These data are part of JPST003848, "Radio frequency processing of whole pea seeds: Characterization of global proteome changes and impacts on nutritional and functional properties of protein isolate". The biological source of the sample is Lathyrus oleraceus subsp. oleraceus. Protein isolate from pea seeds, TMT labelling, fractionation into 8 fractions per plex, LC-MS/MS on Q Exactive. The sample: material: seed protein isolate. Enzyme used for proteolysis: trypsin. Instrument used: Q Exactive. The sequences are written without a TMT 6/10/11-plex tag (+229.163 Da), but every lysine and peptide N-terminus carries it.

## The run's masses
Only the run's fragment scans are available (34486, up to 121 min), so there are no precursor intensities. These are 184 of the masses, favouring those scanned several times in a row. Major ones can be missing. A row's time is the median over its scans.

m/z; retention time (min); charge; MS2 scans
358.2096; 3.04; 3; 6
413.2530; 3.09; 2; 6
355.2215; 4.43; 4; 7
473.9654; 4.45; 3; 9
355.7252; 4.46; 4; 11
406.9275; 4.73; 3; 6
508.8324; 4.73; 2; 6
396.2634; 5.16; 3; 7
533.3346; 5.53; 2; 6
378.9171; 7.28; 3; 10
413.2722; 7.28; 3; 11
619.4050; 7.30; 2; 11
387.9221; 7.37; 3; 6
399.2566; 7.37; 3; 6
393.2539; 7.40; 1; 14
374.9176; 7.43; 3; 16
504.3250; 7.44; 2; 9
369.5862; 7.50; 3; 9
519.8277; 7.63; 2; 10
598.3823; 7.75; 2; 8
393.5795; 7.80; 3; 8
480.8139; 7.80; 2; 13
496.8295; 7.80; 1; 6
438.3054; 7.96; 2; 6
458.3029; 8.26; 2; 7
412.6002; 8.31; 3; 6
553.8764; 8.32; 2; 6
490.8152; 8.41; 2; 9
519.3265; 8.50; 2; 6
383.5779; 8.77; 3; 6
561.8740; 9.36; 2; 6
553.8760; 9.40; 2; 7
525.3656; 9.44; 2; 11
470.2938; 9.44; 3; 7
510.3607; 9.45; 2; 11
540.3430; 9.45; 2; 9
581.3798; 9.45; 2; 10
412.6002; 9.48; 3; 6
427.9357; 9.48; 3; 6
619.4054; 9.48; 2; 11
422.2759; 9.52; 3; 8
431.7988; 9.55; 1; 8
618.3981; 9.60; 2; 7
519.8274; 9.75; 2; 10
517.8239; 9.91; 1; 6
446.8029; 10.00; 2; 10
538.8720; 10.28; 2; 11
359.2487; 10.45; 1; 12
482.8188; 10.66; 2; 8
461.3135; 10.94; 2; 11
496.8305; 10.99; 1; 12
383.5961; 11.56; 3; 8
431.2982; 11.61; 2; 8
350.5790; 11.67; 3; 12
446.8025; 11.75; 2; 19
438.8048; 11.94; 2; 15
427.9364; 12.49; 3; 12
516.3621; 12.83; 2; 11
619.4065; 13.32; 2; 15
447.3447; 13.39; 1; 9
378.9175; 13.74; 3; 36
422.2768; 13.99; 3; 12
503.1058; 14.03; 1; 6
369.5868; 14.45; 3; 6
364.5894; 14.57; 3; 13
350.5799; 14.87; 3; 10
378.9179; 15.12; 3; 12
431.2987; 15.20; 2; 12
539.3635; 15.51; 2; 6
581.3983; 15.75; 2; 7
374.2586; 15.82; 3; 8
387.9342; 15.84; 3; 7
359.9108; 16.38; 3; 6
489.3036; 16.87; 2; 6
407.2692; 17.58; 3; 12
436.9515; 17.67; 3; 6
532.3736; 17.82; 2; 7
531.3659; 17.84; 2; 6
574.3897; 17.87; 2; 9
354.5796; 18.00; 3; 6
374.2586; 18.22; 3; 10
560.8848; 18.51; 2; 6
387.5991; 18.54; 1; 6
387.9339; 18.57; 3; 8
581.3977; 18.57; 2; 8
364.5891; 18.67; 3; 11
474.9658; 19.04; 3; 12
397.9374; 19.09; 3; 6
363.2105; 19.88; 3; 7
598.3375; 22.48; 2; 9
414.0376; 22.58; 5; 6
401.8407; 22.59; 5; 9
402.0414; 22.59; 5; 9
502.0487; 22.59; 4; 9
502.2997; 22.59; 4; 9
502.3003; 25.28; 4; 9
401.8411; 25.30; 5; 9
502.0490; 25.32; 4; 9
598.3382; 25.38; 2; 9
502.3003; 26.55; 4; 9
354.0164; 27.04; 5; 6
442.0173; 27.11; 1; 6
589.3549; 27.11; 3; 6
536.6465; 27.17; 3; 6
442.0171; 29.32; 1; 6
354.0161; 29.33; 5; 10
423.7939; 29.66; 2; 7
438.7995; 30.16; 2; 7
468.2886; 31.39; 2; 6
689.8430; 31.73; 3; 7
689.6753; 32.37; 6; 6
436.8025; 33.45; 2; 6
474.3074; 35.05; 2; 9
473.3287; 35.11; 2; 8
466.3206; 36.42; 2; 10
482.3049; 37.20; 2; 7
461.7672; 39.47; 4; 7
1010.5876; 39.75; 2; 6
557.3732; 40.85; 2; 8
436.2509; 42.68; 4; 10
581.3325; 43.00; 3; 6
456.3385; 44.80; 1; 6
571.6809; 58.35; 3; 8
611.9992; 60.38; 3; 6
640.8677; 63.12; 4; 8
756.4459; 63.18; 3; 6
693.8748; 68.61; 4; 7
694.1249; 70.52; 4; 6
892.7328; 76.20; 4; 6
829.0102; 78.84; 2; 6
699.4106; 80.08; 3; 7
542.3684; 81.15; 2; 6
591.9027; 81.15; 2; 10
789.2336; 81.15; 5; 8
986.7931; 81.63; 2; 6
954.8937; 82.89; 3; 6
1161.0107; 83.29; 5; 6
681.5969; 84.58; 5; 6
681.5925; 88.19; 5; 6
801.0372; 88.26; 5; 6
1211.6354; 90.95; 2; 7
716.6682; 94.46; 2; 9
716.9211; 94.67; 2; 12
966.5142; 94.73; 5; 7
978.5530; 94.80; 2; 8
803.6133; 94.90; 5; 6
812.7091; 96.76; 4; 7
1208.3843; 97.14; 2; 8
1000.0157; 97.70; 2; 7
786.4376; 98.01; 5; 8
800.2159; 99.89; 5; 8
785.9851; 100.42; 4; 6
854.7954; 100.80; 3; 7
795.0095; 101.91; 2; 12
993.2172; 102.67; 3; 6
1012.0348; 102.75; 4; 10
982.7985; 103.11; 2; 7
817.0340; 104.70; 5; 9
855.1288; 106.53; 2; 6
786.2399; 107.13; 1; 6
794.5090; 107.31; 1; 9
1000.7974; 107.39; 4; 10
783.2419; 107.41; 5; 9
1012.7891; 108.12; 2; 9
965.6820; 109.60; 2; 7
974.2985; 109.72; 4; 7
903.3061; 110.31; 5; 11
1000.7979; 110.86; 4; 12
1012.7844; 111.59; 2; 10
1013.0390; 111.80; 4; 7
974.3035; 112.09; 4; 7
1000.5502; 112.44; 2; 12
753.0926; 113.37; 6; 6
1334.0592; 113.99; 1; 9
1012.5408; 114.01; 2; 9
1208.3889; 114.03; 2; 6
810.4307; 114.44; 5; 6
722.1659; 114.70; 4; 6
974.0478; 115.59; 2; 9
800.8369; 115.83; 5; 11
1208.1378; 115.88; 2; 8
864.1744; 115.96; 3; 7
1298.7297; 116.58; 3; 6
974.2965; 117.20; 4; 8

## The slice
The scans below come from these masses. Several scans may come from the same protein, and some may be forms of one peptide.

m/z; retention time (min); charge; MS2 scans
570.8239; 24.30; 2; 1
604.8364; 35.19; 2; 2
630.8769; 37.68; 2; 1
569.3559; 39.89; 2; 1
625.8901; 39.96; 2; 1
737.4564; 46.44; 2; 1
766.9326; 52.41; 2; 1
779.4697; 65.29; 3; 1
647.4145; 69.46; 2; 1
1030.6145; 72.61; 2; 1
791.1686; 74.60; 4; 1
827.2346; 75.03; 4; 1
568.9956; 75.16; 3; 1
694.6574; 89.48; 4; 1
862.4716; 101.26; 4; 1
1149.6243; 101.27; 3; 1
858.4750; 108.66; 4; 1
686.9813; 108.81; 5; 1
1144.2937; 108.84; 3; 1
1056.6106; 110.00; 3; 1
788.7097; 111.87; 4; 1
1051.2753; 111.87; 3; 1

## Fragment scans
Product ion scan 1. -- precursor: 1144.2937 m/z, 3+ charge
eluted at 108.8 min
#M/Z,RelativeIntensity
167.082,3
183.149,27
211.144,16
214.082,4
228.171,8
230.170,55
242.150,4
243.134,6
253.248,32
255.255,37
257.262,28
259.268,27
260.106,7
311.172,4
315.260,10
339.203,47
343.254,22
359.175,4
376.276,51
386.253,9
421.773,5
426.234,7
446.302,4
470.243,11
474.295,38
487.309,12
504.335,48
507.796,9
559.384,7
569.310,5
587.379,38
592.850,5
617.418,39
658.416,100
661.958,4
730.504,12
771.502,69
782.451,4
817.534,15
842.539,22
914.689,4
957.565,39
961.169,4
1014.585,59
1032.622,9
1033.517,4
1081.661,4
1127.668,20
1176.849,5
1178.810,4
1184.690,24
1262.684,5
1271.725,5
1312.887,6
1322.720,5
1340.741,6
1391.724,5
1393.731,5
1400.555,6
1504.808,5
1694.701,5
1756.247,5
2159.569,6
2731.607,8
Assignment: IMLAIADGLGSSPIQMVLEDDSQSLLQK
Estimated confidence: secure
Protein: EF-hand domain-containing protein (KIW84_044709, A0A9D4XIE0)
Assigned peaks: {"183.149": "PI-CO internal", "211.144": "PI internal", "230.170": "whole tag", "242.150": "IQ internal", "243.134": "LE internal", "260.106": "QM internal", "315.260": "a1", "339.203": "PIQ internal", "343.254": "b1", "359.175": "QMV internal", "376.276": "y1", "426.234": "SPIQ internal", "446.302": "a2", "470.243": "PIQM internal", "474.295": "b2", "487.309": "y2-NH3", "504.335": "y2", "559.384": "a3", "569.310": "PIQMV internal", "587.379": "b3", "617.418": "y3", "658.416": "b4", "730.504": "y4", "771.502": "b5", "817.534": "y5", "842.539": "b6", "957.565": "b7", "1014.585": "b8", "1032.622": "y7", "1127.668": "b9", "1184.690": "b10", "1262.684": "y9", "1271.725": "b11", "1340.741": "b12-H2O", "1391.724": "y10", "1504.808": "y11"}

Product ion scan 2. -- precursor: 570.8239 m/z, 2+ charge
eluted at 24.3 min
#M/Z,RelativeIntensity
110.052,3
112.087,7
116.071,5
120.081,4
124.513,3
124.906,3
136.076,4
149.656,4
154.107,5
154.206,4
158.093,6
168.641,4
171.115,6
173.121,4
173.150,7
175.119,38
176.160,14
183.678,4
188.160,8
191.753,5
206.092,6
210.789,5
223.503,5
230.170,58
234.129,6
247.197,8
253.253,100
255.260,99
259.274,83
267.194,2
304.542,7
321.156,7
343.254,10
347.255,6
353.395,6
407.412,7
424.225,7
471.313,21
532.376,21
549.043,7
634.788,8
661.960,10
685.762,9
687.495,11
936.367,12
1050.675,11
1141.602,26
Assignment: unassigned

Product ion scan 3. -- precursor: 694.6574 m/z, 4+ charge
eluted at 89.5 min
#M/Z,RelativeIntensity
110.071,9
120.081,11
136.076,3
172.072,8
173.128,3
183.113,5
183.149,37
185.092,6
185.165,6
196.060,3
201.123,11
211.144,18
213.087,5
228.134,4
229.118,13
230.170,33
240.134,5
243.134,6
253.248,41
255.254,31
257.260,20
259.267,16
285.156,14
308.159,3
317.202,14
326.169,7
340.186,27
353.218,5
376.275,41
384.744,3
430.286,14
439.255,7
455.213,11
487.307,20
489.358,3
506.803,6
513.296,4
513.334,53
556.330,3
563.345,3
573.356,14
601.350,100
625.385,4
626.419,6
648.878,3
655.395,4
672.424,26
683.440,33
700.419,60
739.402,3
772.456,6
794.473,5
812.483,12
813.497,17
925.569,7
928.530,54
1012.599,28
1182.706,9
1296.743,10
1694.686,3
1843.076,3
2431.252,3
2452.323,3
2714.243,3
Assignment: SLGNVIDPIEVINGISLEGLHK
Estimated confidence: secure
Protein: Valine--tRNA ligase, mitochondrial (KIW84_065453, A0A9D4WEE0)
Assigned peaks: {"110.071": "imm. H", "172.072": "GN internal", "173.128": "IS-CO internal", "183.113": "IS-H2O internal", "183.149": "PI-CO internal", "185.092": "DP-CO internal", "201.123": "IS internal", "211.144": "PI internal", "213.087": "DP internal", "228.134": "IN internal", "229.118": "ID internal", "230.170": "whole tag", "243.134": "IE internal", "285.156": "LGN internal", "317.202": "b1", "326.169": "IDP internal", "340.186": "PIE internal", "376.275": "y1", "430.286": "b2", "439.255": "IDPI internal", "455.213": "DPIE internal", "487.307": "b3", "506.803": "y7++", "513.334": "y2", "563.345": "y8++", "573.356": "a4", "601.350": "b4", "626.419": "y3", "648.878": "y10++", "672.424": "a5", "683.440": "y4", "700.419": "b5", "794.473": "y5-H2O", "812.483": "y5", "813.497": "b6", "925.569": "y6", "928.530": "b7", "1012.599": "y7", "1182.706": "y9", "1296.743": "y10"}

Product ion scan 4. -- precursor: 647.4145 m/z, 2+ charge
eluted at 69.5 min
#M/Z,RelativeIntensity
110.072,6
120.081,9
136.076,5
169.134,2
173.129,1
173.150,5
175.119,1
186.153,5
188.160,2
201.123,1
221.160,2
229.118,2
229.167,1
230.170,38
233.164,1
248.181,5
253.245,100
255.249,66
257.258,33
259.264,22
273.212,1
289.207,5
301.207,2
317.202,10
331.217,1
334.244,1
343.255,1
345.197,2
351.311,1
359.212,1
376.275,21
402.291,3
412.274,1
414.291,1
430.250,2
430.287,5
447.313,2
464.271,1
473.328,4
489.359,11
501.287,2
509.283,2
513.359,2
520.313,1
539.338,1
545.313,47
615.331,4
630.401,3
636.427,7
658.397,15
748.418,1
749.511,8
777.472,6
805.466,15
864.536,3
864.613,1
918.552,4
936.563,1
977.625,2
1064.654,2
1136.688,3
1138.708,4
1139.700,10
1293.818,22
Assignment: SLDLFLK
Estimated confidence: secure
Protein: glutamine--tRNA ligase (KIW84_066056, A0A9D4WII4)
Assigned peaks: {"120.081": "imm. F", "230.170": "whole tag", "289.207": "a1", "317.202": "b1", "376.275": "y1", "402.291": "a2", "412.274": "b2-H2O", "430.287": "b2", "489.359": "y2", "545.313": "b3", "630.401": "a4", "636.427": "y3", "658.397": "b4", "749.511": "y4", "777.472": "a5", "805.466": "b5", "864.536": "y5", "918.552": "b6", "977.625": "y6", "1293.818": "p"}

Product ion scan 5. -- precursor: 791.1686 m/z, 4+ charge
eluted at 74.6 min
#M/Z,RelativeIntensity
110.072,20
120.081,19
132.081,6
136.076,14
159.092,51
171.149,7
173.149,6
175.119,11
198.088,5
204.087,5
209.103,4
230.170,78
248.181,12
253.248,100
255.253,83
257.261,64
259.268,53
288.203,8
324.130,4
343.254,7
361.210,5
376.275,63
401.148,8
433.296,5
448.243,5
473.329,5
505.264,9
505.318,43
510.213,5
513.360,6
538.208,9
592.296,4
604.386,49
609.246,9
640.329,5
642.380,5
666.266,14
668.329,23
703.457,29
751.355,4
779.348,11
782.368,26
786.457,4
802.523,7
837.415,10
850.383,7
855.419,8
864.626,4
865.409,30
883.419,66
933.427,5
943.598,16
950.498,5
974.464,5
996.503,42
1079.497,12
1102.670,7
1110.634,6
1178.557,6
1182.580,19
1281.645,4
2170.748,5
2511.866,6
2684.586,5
Assignment: MSGYNTLWVPGMDHAGIATQVVVEK
Estimated confidence: secure
Protein: Valine--tRNA ligase, mitochondrial (KIW84_065453, A0A9D4WEE0)
Assigned peaks: {"110.072": "imm. H", "136.076": "imm. Y", "159.092": "imm. W", "209.103": "HA internal", "230.170": "whole tag", "324.130": "DHA internal", "361.210": "b1", "376.275": "y1", "401.148": "PGMD internal", "448.243": "b2", "505.264": "b3", "505.318": "y2", "538.208": "PGMDH internal", "604.386": "y3", "609.246": "PGMDHA internal", "640.329": "a4", "668.329": "b4", "703.457": "y4", "782.368": "b5", "802.523": "y5", "855.419": "a6", "865.409": "b6-H2O", "883.419": "b6", "996.503": "b7", "1102.670": "y8", "1182.580": "b8", "1281.645": "b9"}

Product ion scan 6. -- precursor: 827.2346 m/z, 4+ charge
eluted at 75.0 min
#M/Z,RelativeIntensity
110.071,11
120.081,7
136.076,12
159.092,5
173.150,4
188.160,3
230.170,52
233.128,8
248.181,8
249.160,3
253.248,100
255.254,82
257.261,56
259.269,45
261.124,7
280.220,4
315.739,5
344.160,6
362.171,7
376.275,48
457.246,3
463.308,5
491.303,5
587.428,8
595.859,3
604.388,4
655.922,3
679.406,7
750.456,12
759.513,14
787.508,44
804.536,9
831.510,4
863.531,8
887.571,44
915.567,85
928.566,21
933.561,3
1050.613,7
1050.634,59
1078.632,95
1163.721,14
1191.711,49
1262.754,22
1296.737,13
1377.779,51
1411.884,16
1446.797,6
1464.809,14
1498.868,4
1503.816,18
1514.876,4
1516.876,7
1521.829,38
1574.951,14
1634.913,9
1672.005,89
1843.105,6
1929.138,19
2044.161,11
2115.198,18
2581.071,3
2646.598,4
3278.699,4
Assignment: KAEQYLADSGLPYTIIRPGGLLDK
Estimated confidence: secure
Protein: NAD(P)-binding domain-containing protein (KIW84_076528, A0A9D5A2H6)
Assigned peaks: {"136.076": "imm. Y", "230.170": "whole tag", "233.128": "PY-CO internal", "261.124": "PY internal", "344.160": "PYT-H2O internal", "362.171": "PYT internal", "376.275": "y1", "491.303": "y2", "587.428": "b1", "604.388": "y3", "655.922": "y10++", "759.513": "a3", "787.508": "b3", "831.510": "y6", "887.571": "a4", "915.567": "b4", "928.566": "y7", "1050.634": "a5", "1078.632": "b5", "1163.721": "a6", "1191.711": "b6", "1262.754": "b7", "1377.779": "b8", "1411.884": "y11", "1446.797": "b9-H2O", "1464.809": "b9", "1503.816": "b10-H2O", "1521.829": "b10", "1574.951": "y12", "1634.913": "b11", "1672.005": "y13", "1929.138": "y16", "2044.161": "y17", "2115.198": "y18"}

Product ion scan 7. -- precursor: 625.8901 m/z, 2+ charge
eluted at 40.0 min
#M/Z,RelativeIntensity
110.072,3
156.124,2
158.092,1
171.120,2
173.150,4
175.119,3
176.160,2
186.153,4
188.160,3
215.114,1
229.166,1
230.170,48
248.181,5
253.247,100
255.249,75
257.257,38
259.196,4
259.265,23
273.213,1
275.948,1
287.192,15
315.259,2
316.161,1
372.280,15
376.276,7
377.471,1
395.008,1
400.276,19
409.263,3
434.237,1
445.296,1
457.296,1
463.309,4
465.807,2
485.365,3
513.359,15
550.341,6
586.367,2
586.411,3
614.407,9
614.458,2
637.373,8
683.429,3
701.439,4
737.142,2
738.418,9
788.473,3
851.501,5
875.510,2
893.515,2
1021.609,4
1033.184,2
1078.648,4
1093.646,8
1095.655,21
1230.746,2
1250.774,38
Assignment: GLLTSSSK
Estimated confidence: secure
Protein: EXPERA domain-containing protein (KIW84_075378, A0A9D4VTJ6)
Assigned peaks: {"230.170": "whole tag", "259.196": "a1", "287.192": "b1", "372.280": "a2", "376.276": "y1", "400.276": "b2", "445.296": "y2-H2O", "463.309": "y2", "485.365": "a3", "513.359": "b3", "550.341": "y3", "586.411": "a4", "614.407": "b4", "637.373": "y4", "683.429": "b5-H2O", "701.439": "b5", "738.418": "y5", "788.473": "b6", "851.501": "y6", "875.510": "b7", "1250.774": "p"}

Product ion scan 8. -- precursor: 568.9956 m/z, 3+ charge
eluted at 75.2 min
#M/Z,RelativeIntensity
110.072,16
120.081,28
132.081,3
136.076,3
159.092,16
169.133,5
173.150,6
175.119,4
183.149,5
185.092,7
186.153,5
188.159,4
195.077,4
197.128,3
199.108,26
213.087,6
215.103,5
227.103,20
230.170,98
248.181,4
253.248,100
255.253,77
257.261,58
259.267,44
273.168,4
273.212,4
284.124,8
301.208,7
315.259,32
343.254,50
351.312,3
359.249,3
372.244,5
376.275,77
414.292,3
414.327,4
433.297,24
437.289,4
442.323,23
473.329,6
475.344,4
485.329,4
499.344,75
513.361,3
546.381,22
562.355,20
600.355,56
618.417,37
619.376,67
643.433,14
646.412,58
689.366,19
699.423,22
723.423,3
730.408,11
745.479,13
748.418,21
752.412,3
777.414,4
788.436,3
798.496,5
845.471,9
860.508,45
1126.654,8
Assignment: IVGFVDPEGWK
Estimated confidence: secure
Protein: lactoylglutathione lyase (KIW84_040171, A0A9D5AMM0)
Assigned peaks: {"120.081": "imm. F", "159.092": "imm. W", "185.092": "DP-CO internal", "199.108": "PE-CO internal", "213.087": "DP internal", "215.103": "VD internal", "227.103": "PE internal", "230.170": "whole tag", "273.168": "y2-NH3++", "284.124": "PEG internal", "315.259": "a1", "343.254": "b1", "359.249": "y1-NH3", "376.275": "y1", "414.327": "a2", "442.323": "b2", "499.344": "b3", "562.355": "y2", "618.417": "a4", "619.376": "y3", "646.412": "b4", "730.408": "y4-H2O", "745.479": "b5", "748.418": "y4", "845.471": "y5", "860.508": "b6"}

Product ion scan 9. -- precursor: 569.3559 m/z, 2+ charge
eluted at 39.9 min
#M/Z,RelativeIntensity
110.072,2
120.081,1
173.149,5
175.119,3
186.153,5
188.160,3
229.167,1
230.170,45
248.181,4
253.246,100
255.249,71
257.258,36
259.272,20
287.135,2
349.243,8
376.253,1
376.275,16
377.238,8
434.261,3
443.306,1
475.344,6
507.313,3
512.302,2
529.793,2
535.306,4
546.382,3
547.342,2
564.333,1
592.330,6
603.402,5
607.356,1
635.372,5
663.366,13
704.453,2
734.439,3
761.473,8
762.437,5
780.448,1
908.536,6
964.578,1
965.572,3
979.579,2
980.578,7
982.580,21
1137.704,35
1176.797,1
Assignment: FGTGAVK
Estimated confidence: secure
Protein: Valine--tRNA ligase, mitochondrial (KIW84_065453, A0A9D4WEE0)
Assigned peaks: {"120.081": "imm. F", "230.170": "whole tag", "349.243": "a1", "376.275": "y1", "377.238": "b1", "434.261": "b2", "475.344": "y2", "507.313": "a3", "535.306": "b3", "546.382": "y3", "564.333": "a4", "592.330": "b4", "603.402": "y4", "635.372": "a5", "663.366": "b5", "704.453": "y5", "734.439": "a6", "761.473": "y6", "762.437": "b6", "1137.704": "p"}

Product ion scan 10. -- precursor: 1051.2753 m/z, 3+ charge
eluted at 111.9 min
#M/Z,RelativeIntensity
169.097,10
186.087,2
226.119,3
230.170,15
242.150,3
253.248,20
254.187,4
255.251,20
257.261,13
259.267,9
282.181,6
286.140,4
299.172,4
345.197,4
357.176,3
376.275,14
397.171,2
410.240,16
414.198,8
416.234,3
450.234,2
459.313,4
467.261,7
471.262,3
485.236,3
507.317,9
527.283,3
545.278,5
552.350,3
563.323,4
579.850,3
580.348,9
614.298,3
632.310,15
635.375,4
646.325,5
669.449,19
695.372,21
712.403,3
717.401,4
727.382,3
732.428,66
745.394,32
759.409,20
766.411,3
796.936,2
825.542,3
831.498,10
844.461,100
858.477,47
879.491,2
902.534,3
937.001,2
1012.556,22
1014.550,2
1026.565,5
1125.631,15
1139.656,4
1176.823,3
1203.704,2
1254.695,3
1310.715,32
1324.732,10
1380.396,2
Assignment: DAESIVPAIQGIDALIILTSAVPQMK
Estimated confidence: secure
Protein: NAD(P)-binding domain-containing protein (KIW84_076528, A0A9D5A2H6)
Assigned peaks: {"169.097": "PA internal", "186.087": "QG internal", "226.119": "PQ internal", "230.170": "whole tag", "242.150": "IQ internal", "282.181": "PAI internal", "286.140": "GID internal", "299.172": "IQG internal", "345.197": "b1", "357.176": "GIDA internal", "376.275": "y1", "410.240": "PAIQ internal", "414.198": "QGID internal", "416.234": "b2", "467.261": "PAIQG internal", "507.317": "y2", "545.278": "b3", "580.348": "PAIQGI internal", "614.298": "b4-H2O", "632.310": "b4", "635.375": "y3", "717.401": "a5", "727.382": "b5-H2O", "732.428": "y4", "745.394": "b5", "831.498": "y5", "844.461": "b6", "902.534": "y6", "1012.556": "b8", "1125.631": "b9", "1203.704": "y9", "1310.715": "b11"}

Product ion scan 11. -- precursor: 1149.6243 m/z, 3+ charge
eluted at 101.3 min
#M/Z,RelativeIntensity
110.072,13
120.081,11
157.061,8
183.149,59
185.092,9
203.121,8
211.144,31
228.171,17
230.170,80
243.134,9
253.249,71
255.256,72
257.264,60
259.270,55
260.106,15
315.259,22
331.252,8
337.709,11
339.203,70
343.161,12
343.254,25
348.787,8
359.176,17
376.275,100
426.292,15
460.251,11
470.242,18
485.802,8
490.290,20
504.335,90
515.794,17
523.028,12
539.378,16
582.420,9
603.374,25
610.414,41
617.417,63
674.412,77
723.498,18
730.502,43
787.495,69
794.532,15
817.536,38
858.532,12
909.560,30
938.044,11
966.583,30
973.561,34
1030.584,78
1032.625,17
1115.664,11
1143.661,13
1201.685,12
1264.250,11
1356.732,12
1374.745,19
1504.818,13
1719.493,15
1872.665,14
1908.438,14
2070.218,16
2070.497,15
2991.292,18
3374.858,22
Compared with scan 1, this peptide measures about 15.99 Da heavier. Shared peaks include scan 1's b1, y1, y2, y3, y4, y5, y7 and y11. Moved by the same mass: scan 1's b2 to 490.290, b3 to 603.374, b4 to 674.412, b5 to 787.495, b6 to 858.532.
Assignment: IM[Oxidation]LAIADGLGSSPIQMVLEDDSQSLLQK
Estimated confidence: secure
Protein: EF-hand domain-containing protein (KIW84_044709, A0A9D4XIE0)
Assigned peaks: {"183.149": "PI-CO internal", "185.092": "SP internal", "211.144": "PI internal", "230.170": "whole tag", "243.134": "LE internal", "260.106": "QM internal", "315.259": "a1", "339.203": "PIQ internal", "343.161": "DGLG internal", "343.254": "b1", "359.176": "QMV internal", "376.275": "y1", "426.292": "b2-CH4SO", "470.242": "PIQM internal", "490.290": "b2", "504.335": "y2", "539.378": "b3-CH4SO", "603.374": "b3", "610.414": "b4-CH4SO", "617.417": "y3", "674.412": "b4", "723.498": "b5-CH4SO", "730.502": "y4", "787.495": "b5", "794.532": "b6-CH4SO", "817.536": "y5", "858.532": "b6", "909.560": "b7-CH4SO", "966.583": "b8-CH4SO", "973.561": "b7", "1030.584": "b8", "1032.625": "y7", "1115.664": "a9", "1143.661": "b9", "1356.732": "b12-H2O", "1374.745": "b12", "1504.818": "y11"}

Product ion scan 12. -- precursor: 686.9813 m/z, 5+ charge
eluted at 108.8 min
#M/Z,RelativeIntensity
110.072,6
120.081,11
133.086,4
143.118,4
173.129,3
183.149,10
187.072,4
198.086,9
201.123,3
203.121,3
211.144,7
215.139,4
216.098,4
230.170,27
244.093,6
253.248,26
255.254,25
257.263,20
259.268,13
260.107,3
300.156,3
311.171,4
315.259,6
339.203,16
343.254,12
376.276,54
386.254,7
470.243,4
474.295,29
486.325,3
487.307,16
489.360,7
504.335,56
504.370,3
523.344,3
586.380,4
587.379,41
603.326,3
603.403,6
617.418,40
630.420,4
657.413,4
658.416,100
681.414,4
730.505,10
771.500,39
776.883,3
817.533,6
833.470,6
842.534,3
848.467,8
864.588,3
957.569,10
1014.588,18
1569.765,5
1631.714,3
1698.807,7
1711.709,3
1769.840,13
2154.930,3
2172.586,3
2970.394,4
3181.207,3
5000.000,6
Same neutral mass as scan 1, at another charge and at about the same time. Shared peaks include that scan's b6, b7, b8, y1, y2, y3, y4 and y5.
Assignment: IMLAIADGLGSSPIQMVLEDDSQSLLQK
Estimated confidence: probable
Protein: EF-hand domain-containing protein (KIW84_044709, A0A9D4XIE0)
Assigned peaks: {"173.129": "SL-CO internal", "183.149": "PI-CO internal", "187.072": "AD internal", "198.086": "SQ-H2O internal", "201.123": "SL internal", "211.144": "PI internal", "216.098": "SQ internal", "230.170": "whole tag", "244.093": "ADG internal", "260.107": "QM internal", "300.156": "IAD internal", "315.259": "a1", "339.203": "PIQ internal", "343.254": "b1", "376.276": "y1", "470.243": "PIQM internal", "474.295": "b2", "486.325": "y2-H2O", "487.307": "y2-NH3", "504.335": "y2", "587.379": "b3", "617.418": "y3", "630.420": "a4", "658.416": "b4", "730.505": "y4", "771.500": "b5", "817.533": "y5", "842.534": "b6", "957.569": "b7", "1014.588": "b8"}
Probably co-isolated: ANAFLSPHHYDSEAILFNIK, charge 4, m/z 687.13; its peaks: y2 489.360, y3 603.403, b6 833.470, b12 1569.765, b13 1698.807, b14 1769.840

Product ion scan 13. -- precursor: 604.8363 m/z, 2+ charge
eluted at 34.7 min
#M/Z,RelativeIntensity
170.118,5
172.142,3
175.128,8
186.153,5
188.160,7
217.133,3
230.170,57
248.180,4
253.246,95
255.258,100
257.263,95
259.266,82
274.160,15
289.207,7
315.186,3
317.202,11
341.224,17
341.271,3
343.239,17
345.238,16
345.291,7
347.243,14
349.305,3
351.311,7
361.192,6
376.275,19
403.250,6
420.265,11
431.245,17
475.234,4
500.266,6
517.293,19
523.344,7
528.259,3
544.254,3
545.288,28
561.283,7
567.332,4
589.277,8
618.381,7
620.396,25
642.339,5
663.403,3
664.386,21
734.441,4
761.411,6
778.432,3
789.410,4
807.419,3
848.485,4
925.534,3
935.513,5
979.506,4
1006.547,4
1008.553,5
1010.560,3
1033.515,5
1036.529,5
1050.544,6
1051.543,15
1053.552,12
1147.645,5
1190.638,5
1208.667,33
Assignment: SNNNSSK
Estimated confidence: probable
Protein: Formin-like protein (KIW84_058023, A0A9D4X7M2)
Assigned peaks: {"230.170": "whole tag", "289.207": "a1", "317.202": "b1", "376.275": "y1", "403.250": "a2", "431.245": "b2", "517.293": "a3", "528.259": "b3-NH3", "545.288": "b3", "664.386": "y4", "778.432": "y5", "1208.667": "p"}

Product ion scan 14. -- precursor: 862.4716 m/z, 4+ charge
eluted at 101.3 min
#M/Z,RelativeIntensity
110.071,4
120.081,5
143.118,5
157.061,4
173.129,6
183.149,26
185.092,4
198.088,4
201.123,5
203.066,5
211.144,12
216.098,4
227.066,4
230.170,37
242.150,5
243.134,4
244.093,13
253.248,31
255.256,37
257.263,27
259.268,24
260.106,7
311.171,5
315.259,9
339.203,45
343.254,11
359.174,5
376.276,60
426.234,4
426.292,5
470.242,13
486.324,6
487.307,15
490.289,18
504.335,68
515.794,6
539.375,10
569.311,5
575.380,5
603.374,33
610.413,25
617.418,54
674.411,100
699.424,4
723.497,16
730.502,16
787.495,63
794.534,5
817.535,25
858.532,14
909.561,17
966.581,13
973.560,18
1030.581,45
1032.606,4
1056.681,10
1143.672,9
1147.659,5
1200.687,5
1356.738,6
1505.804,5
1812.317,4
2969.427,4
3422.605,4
Same neutral mass as scan 11, in a different charge state and at about the same time. Recurring here: that scan's b7, b8, b9, y1, y2, y3, y4 and y5.
Assignment: IM[Oxidation]LAIADGLGSSPIQMVLEDDSQSLLQK
Estimated confidence: secure
Protein: EF-hand domain-containing protein (KIW84_044709, A0A9D4XIE0)
Assigned peaks: {"173.129": "SL-CO internal", "183.149": "PI-CO internal", "185.092": "SP internal", "198.088": "SQ-H2O internal", "201.123": "SL internal", "203.066": "DS internal", "211.144": "PI internal", "216.098": "SQ internal", "230.170": "whole tag", "242.150": "IQ internal", "243.134": "LE internal", "244.093": "ADG internal", "260.106": "QM internal", "315.259": "a1", "339.203": "PIQ internal", "343.254": "b1", "359.174": "QMV internal", "376.276": "y1", "426.234": "SPIQ internal", "426.292": "b2-CH4SO", "470.242": "PIQM internal", "486.324": "y2-H2O", "487.307": "y2-NH3", "490.289": "b2", "504.335": "y2", "539.375": "b3-CH4SO", "569.311": "PIQMV internal", "575.380": "a3", "603.374": "b3", "610.413": "b4-CH4SO", "617.418": "y3", "674.411": "b4", "723.497": "b5-CH4SO", "730.502": "y4", "787.495": "b5", "794.534": "b6-CH4SO", "817.535": "y5", "858.532": "b6", "909.561": "b7-CH4SO", "966.581": "b8-CH4SO", "973.560": "b7", "1030.581": "b8", "1143.672": "b9", "1147.659": "y8", "1200.687": "b10", "1356.738": "b12-H2O"}

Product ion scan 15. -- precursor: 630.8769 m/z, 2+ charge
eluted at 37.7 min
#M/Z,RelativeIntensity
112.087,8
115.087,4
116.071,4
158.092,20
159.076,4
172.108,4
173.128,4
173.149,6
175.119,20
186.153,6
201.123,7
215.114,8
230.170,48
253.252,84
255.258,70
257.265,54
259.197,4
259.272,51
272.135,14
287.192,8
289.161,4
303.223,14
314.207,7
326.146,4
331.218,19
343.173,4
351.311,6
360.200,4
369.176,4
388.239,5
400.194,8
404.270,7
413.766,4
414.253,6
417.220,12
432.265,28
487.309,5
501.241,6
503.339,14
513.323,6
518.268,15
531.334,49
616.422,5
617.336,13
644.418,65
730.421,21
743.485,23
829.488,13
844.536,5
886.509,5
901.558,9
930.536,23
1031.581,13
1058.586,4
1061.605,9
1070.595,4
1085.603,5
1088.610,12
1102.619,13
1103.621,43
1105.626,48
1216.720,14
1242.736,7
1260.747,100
Assignment: TTVLVTGAGGR
Estimated confidence: secure
Protein: NAD(P)-binding domain-containing protein (KIW84_076528, A0A9D5A2H6)
Assigned peaks: {"112.087": "imm. R-NH3", "158.092": "y1-NH3", "175.119": "y1", "215.114": "y2-NH3", "230.170": "whole tag", "272.135": "y3-NH3", "289.161": "y3", "303.223": "a1", "314.207": "TVL internal", "331.218": "b1", "343.173": "y4-NH3", "360.200": "y4", "400.194": "y5-NH3", "404.270": "a2", "414.253": "b2-H2O", "417.220": "y5", "432.265": "b2", "501.241": "y6-NH3", "503.339": "a3", "513.323": "b3-H2O", "518.268": "y6", "531.334": "b3", "616.422": "a4", "617.336": "y7", "644.418": "b4", "730.421": "y8", "743.485": "b5", "829.488": "y9", "844.536": "b6", "901.558": "b7", "930.536": "y10", "1260.747": "p"}

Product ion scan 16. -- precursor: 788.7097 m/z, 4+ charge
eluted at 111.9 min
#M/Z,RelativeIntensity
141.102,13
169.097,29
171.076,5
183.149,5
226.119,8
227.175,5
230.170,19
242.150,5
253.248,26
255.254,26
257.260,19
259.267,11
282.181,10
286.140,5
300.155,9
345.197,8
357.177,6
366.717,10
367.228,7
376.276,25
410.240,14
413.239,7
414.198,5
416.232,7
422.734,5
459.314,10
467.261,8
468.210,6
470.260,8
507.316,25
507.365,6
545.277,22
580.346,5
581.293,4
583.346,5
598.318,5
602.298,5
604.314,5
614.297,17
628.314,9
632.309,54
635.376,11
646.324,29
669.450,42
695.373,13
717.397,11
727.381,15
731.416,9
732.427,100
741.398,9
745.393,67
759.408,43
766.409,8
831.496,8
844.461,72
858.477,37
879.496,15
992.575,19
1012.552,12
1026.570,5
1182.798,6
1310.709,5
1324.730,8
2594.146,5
The same neutral mass as scan 10, in a different charge state and at about the same time. Shared peaks include scan 10's b6, b8, b11, y1, y2, y3, y4 and y5.
Assignment: DAESIVPAIQGIDALIILTSAVPQMK
Estimated confidence: secure
Protein: NAD(P)-binding domain-containing protein (KIW84_076528, A0A9D5A2H6)
Assigned peaks: {"141.102": "PA-CO internal", "169.097": "PA internal", "226.119": "PQ internal", "227.175": "LI internal", "230.170": "whole tag", "242.150": "IQ internal", "282.181": "PAI internal", "286.140": "GID internal", "300.155": "IDA internal", "345.197": "b1", "357.177": "GIDA internal", "366.717": "y4++", "376.276": "y1", "410.240": "PAIQ internal", "413.239": "IDAL internal", "414.198": "QGID internal", "416.232": "b2", "467.261": "PAIQG internal", "507.316": "y2", "545.277": "b3", "580.346": "PAIQGI internal", "604.314": "a4", "614.297": "b4-H2O", "632.309": "b4", "635.376": "y3", "717.397": "a5", "727.381": "b5-H2O", "732.427": "y4", "745.393": "b5", "831.496": "y5", "844.461": "b6", "1012.552": "b8", "1310.709": "b11"}

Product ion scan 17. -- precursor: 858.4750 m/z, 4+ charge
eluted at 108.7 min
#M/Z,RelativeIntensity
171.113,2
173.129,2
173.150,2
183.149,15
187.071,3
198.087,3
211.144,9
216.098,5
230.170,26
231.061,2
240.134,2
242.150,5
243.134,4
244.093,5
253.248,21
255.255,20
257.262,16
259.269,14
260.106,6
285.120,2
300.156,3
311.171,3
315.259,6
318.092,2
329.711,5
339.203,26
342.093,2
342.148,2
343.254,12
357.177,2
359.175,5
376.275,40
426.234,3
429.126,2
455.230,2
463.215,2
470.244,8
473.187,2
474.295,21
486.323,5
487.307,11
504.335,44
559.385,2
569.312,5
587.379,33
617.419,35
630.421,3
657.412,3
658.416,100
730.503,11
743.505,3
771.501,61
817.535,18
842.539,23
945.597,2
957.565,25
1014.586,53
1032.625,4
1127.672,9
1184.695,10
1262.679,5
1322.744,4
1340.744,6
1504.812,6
Same neutral mass as scan 12, at another charge and at about the same time. Recurring here: that scan's b6, b7, b8, y1, y2, y3, y4 and y5.
Assignment: IMLAIADGLGSSPIQMVLEDDSQSLLQK
Estimated confidence: secure
Protein: EF-hand domain-containing protein (KIW84_044709, A0A9D4XIE0)
Assigned peaks: {"171.113": "GL internal", "183.149": "PI-CO internal", "187.071": "AD internal", "198.087": "SQ-H2O internal", "211.144": "PI internal", "216.098": "SQ internal", "230.170": "whole tag", "231.061": "DD internal", "242.150": "IQ internal", "243.134": "LE internal", "244.093": "ADG internal", "260.106": "QM internal", "300.156": "IAD internal", "315.259": "a1", "318.092": "DDS internal", "339.203": "PIQ internal", "343.254": "b1", "357.177": "IADG internal", "359.175": "QMV internal", "376.275": "y1", "426.234": "SPIQ internal", "470.244": "PIQM internal", "473.187": "LEDD internal", "474.295": "b2", "486.323": "y2-H2O", "487.307": "y2-NH3", "504.335": "y2", "559.385": "a3", "569.312": "PIQMV internal", "587.379": "b3", "617.419": "y3", "630.421": "a4", "658.416": "b4", "730.503": "y4", "743.505": "a5", "771.501": "b5", "817.535": "y5", "842.539": "b6", "945.597": "y6", "957.565": "b7", "1014.586": "b8", "1032.625": "y7", "1127.672": "b9", "1184.695": "b10", "1262.679": "y9", "1340.744": "b12-H2O", "1504.812": "y11"}

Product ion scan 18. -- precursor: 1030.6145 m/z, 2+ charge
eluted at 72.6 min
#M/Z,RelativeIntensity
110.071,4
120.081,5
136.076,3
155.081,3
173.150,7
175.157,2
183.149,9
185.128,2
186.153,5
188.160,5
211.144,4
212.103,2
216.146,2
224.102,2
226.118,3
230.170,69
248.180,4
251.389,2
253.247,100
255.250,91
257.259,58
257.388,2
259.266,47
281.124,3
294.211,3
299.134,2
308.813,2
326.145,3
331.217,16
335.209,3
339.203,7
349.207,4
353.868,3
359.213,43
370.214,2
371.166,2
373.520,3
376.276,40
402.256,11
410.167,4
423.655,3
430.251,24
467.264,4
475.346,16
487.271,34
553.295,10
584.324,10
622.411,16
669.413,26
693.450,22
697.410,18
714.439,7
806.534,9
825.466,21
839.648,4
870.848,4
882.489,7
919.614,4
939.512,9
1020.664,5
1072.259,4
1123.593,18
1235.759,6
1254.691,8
Assignment: EAGPIQGGTTIIAFVK
Estimated confidence: secure
Protein: lactoylglutathione lyase (KIW84_040171, A0A9D5AMM0)
Assigned peaks: {"120.081": "imm. F", "226.118": "AGP internal", "230.170": "whole tag", "331.217": "a1", "339.203": "PIQ internal", "359.213": "b1", "376.276": "y1", "402.256": "a2", "430.251": "b2", "475.346": "y2", "487.271": "b3", "584.324": "b4", "622.411": "y3", "669.413": "a5", "693.450": "y4", "697.410": "b5", "806.534": "y5", "825.466": "b6", "882.489": "b7", "919.614": "y6", "939.512": "b8", "1020.664": "y7", "1123.593": "b10-H2O", "1235.759": "y10", "1254.691": "b11"}

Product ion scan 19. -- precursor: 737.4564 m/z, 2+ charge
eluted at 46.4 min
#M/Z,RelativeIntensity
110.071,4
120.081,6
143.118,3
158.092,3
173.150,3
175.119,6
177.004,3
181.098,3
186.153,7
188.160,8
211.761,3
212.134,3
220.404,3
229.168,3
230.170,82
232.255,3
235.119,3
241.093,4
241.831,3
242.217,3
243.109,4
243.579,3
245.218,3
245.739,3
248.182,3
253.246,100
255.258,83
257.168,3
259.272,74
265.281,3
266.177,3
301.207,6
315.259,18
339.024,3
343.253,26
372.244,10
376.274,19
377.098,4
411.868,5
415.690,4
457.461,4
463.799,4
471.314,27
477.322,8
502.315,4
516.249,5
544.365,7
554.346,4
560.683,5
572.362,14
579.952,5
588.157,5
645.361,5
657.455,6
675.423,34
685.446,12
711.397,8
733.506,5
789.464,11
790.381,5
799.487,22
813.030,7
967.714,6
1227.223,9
Assignment: IQTLNPTTK
Estimated confidence: secure
Protein: Uncharacterized protein (KIW84_024903, A0A9D4YGR3)
Assigned peaks: {"230.170": "whole tag", "315.259": "a1", "343.253": "b1", "376.274": "y1", "471.314": "b2", "477.322": "y2", "544.365": "a3", "554.346": "b3-H2O", "572.362": "b3", "675.423": "y4", "685.446": "b4", "789.464": "y5", "799.487": "b5"}

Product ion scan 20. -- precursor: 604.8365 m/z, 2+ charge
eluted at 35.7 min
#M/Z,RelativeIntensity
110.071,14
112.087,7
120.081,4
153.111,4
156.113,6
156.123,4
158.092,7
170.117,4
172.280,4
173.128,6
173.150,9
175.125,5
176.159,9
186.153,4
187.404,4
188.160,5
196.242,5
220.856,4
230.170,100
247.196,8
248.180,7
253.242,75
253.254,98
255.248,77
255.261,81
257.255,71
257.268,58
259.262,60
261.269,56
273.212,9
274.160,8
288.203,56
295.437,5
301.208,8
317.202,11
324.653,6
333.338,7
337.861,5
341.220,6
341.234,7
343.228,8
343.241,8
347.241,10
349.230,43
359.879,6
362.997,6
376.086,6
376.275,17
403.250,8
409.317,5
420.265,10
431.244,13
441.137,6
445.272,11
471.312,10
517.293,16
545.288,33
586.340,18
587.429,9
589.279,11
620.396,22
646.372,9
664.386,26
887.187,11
Same precursor as scan 13. The peaks in common include scan 13's b1, b2, b3, y1 and y4.
Assignment: SNNNSSK
Estimated confidence: favoured
Protein: Formin-like protein (KIW84_058023, A0A9D4X7M2), if the peptide is right
Assigned peaks: {"230.170": "whole tag", "317.202": "b1", "376.275": "y1", "403.250": "a2", "431.244": "b2", "517.293": "a3", "545.288": "b3", "646.372": "y4-H2O", "664.386": "y4"}

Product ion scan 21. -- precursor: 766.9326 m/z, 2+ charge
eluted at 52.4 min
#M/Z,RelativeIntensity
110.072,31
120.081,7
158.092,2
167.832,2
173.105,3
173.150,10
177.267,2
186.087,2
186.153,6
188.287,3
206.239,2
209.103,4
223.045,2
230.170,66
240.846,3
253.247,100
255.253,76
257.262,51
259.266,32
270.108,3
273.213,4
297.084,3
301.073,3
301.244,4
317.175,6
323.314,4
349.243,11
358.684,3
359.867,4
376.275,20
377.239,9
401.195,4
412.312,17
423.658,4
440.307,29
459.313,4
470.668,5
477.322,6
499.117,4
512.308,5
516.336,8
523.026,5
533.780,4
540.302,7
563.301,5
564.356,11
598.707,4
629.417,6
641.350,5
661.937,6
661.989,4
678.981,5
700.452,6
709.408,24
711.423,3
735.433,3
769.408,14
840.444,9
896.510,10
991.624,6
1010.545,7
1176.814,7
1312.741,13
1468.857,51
Assignment: FYTQALGM[Oxidation]K
Estimated confidence: probable
Protein: lactoylglutathione lyase (KIW84_040171, A0A9D5AMM0)
Assigned peaks: {"120.081": "imm. F", "230.170": "whole tag", "349.243": "a1", "376.275": "y1", "377.239": "b1", "459.313": "y2-CH4SO", "512.308": "a2", "516.336": "y3-CH4SO", "540.302": "b2", "563.301": "y3-NH3", "629.417": "y4-CH4SO", "641.350": "b3", "700.452": "y5-CH4SO", "769.408": "b4", "840.444": "b5", "1010.545": "b7"}

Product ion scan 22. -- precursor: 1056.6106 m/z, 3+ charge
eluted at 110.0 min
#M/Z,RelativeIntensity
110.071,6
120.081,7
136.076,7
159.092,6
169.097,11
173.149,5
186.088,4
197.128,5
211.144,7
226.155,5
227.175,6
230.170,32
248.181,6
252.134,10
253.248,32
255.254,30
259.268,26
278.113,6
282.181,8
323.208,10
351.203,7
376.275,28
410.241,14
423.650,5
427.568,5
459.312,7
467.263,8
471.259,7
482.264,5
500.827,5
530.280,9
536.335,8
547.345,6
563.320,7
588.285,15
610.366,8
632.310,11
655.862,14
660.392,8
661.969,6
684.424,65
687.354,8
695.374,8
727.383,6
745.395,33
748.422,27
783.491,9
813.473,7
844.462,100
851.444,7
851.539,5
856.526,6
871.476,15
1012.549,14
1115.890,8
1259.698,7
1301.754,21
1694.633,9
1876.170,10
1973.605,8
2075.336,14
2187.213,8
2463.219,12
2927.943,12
Against scan 16, this peptide measures about 16.00 Da heavier. Shared peaks include that scan's b4, b5, b6, b8 and y1. Moved by the same mass: that scan's y4 to 748.422.
Assignment: DAESIVPAIQGIDALIILTSAVPQM[Oxidation]K
Estimated confidence: uncertain
Other possibilities: DAESIVPAIQGIDALIILTSAVP[Oxidation]QMK (outside chance)
The site of the modification is ambiguous.
Protein: NAD(P)-binding domain-containing protein (KIW84_076528, A0A9D5A2H6), if the peptide is right
Assigned peaks for the first candidate: {"230.170": "whole tag", "282.181": "PAI internal", "376.275": "y1", "410.241": "PAIQ internal", "459.312": "y2-CH4SO", "467.263": "PAIQG internal", "632.310": "b4", "684.424": "y4-CH4SO", "727.383": "b5-H2O", "745.395": "b5", "748.422": "y4", "783.491": "y5-CH4SO", "844.462": "b6", "1012.549": "b8"}

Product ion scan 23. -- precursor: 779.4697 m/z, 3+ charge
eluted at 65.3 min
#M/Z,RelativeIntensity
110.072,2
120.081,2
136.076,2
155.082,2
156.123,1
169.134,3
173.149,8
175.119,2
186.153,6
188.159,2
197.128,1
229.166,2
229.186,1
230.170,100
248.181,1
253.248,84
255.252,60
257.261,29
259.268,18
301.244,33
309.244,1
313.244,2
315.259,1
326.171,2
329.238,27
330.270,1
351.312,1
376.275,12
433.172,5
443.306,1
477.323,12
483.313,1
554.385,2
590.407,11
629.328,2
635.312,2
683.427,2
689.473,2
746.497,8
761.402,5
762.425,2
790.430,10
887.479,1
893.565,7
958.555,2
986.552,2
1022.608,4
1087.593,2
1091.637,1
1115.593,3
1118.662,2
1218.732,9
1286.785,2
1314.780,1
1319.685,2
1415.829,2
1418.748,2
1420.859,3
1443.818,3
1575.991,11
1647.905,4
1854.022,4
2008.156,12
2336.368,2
Assignment: VPGYDKPVEFGVLTK
Estimated confidence: secure
Protein: Valine--tRNA ligase, mitochondrial (KIW84_065453, A0A9D4WEE0)
Assigned peaks: {"120.081": "imm. F", "136.076": "imm. Y", "230.170": "whole tag", "301.244": "a1", "326.171": "PVE internal", "329.238": "b1", "376.275": "y1", "433.172": "PGYD internal", "477.323": "y2", "483.313": "b3", "554.385": "KPV internal", "590.407": "y3", "629.328": "PVEFGV internal", "683.427": "KPVE internal", "689.473": "y4", "746.497": "y5", "761.402": "b5", "790.430": "PGYDK internal", "887.479": "PGYDKP internal", "893.565": "y6", "1022.608": "y7", "1118.662": "b6", "1218.732": "y9", "1286.785": "a8", "1314.780": "b8", "1415.829": "a9", "1443.818": "b9", "1575.991": "y10", "1647.905": "b11", "2008.156": "y14", "2336.368": "p"}

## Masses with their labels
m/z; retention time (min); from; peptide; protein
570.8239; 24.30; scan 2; unassigned; -
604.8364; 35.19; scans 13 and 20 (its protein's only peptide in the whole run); SNNNSSK; Formin-like protein (A0A9D4X7M2) (rests on one peptide)
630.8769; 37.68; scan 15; TTVLVTGAGGR; NAD(P)-binding domain-containing protein (A0A9D5A2H6)
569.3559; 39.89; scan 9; FGTGAVK; Valine--tRNA ligase, mitochondrial (A0A9D4WEE0)
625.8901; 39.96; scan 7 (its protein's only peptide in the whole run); GLLTSSSK; EXPERA domain-containing protein (A0A9D4VTJ6) (rests on one peptide)
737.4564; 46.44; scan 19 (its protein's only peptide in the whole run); IQTLNPTTK; Uncharacterized protein (A0A9D4YGR3) (rests on one peptide)
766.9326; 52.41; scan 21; FYTQALGM[Oxidation]K; lactoylglutathione lyase (A0A9D5AMM0)
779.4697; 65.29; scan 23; VPGYDKPVEFGVLTK; Valine--tRNA ligase, mitochondrial (A0A9D4WEE0)
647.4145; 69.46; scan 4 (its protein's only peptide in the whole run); SLDLFLK; glutamine--tRNA ligase (A0A9D4WII4) (rests on one peptide)
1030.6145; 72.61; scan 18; EAGPIQGGTTIIAFVK; lactoylglutathione lyase (A0A9D5AMM0)
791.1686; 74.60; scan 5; MSGYNTLWVPGMDHAGIATQVVVEK; Valine--tRNA ligase, mitochondrial (A0A9D4WEE0)
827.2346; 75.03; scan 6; KAEQYLADSGLPYTIIRPGGLLDK; NAD(P)-binding domain-containing protein (A0A9D5A2H6)
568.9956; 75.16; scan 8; IVGFVDPEGWK; lactoylglutathione lyase (A0A9D5AMM0)
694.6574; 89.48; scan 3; SLGNVIDPIEVINGISLEGLHK; Valine--tRNA ligase, mitochondrial (A0A9D4WEE0)
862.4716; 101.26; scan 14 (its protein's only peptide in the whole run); IM[Oxidation]LAIADGLGSSPIQMVLEDDSQSLLQK; EF-hand domain-containing protein (A0A9D4XIE0) (rests on one peptide)
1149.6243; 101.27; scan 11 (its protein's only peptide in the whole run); IM[Oxidation]LAIADGLGSSPIQMVLEDDSQSLLQK; EF-hand domain-containing protein (A0A9D4XIE0) (rests on one peptide)
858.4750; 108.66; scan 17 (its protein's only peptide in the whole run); IMLAIADGLGSSPIQMVLEDDSQSLLQK; EF-hand domain-containing protein (A0A9D4XIE0) (rests on one peptide)
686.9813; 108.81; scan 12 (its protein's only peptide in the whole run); IMLAIADGLGSSPIQMVLEDDSQSLLQK; EF-hand domain-containing protein (A0A9D4XIE0) (rests on one peptide)
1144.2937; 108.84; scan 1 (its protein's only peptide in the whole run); IMLAIADGLGSSPIQMVLEDDSQSLLQK; EF-hand domain-containing protein (A0A9D4XIE0) (rests on one peptide)
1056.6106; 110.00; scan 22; DAESIVPAIQGIDALIILTSAVPQM[Oxidation]K (uncertain); NAD(P)-binding domain-containing protein (A0A9D5A2H6), if the peptide is right
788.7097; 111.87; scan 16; DAESIVPAIQGIDALIILTSAVPQMK; NAD(P)-binding domain-containing protein (A0A9D5A2H6)
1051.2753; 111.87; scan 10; DAESIVPAIQGIDALIILTSAVPQMK; NAD(P)-binding domain-containing protein (A0A9D5A2H6)

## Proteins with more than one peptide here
- Scans 3, 5, 9 and 23: 4 peptides of Valine--tRNA ligase, mitochondrial (KIW84_065453, A0A9D4WEE0). These scans cover residues 159-183, 292-306, 373-379 and 655-676 of its 1047 residues.
- Scans 6, 10, 15 and 16: 3 peptides of NAD(P)-binding domain-containing protein (KIW84_076528, A0A9D5A2H6). These scans cover residues 36-46, 90-115 and 188-211 of its 284 residues. Scan 22 may belong here too.
- Scans 8, 18 and 21: 3 peptides of lactoylglutathione lyase (KIW84_040171, A0A9D5AMM0). These scans cover residues 33-41, 113-128 and 258-268 of its 282 residues.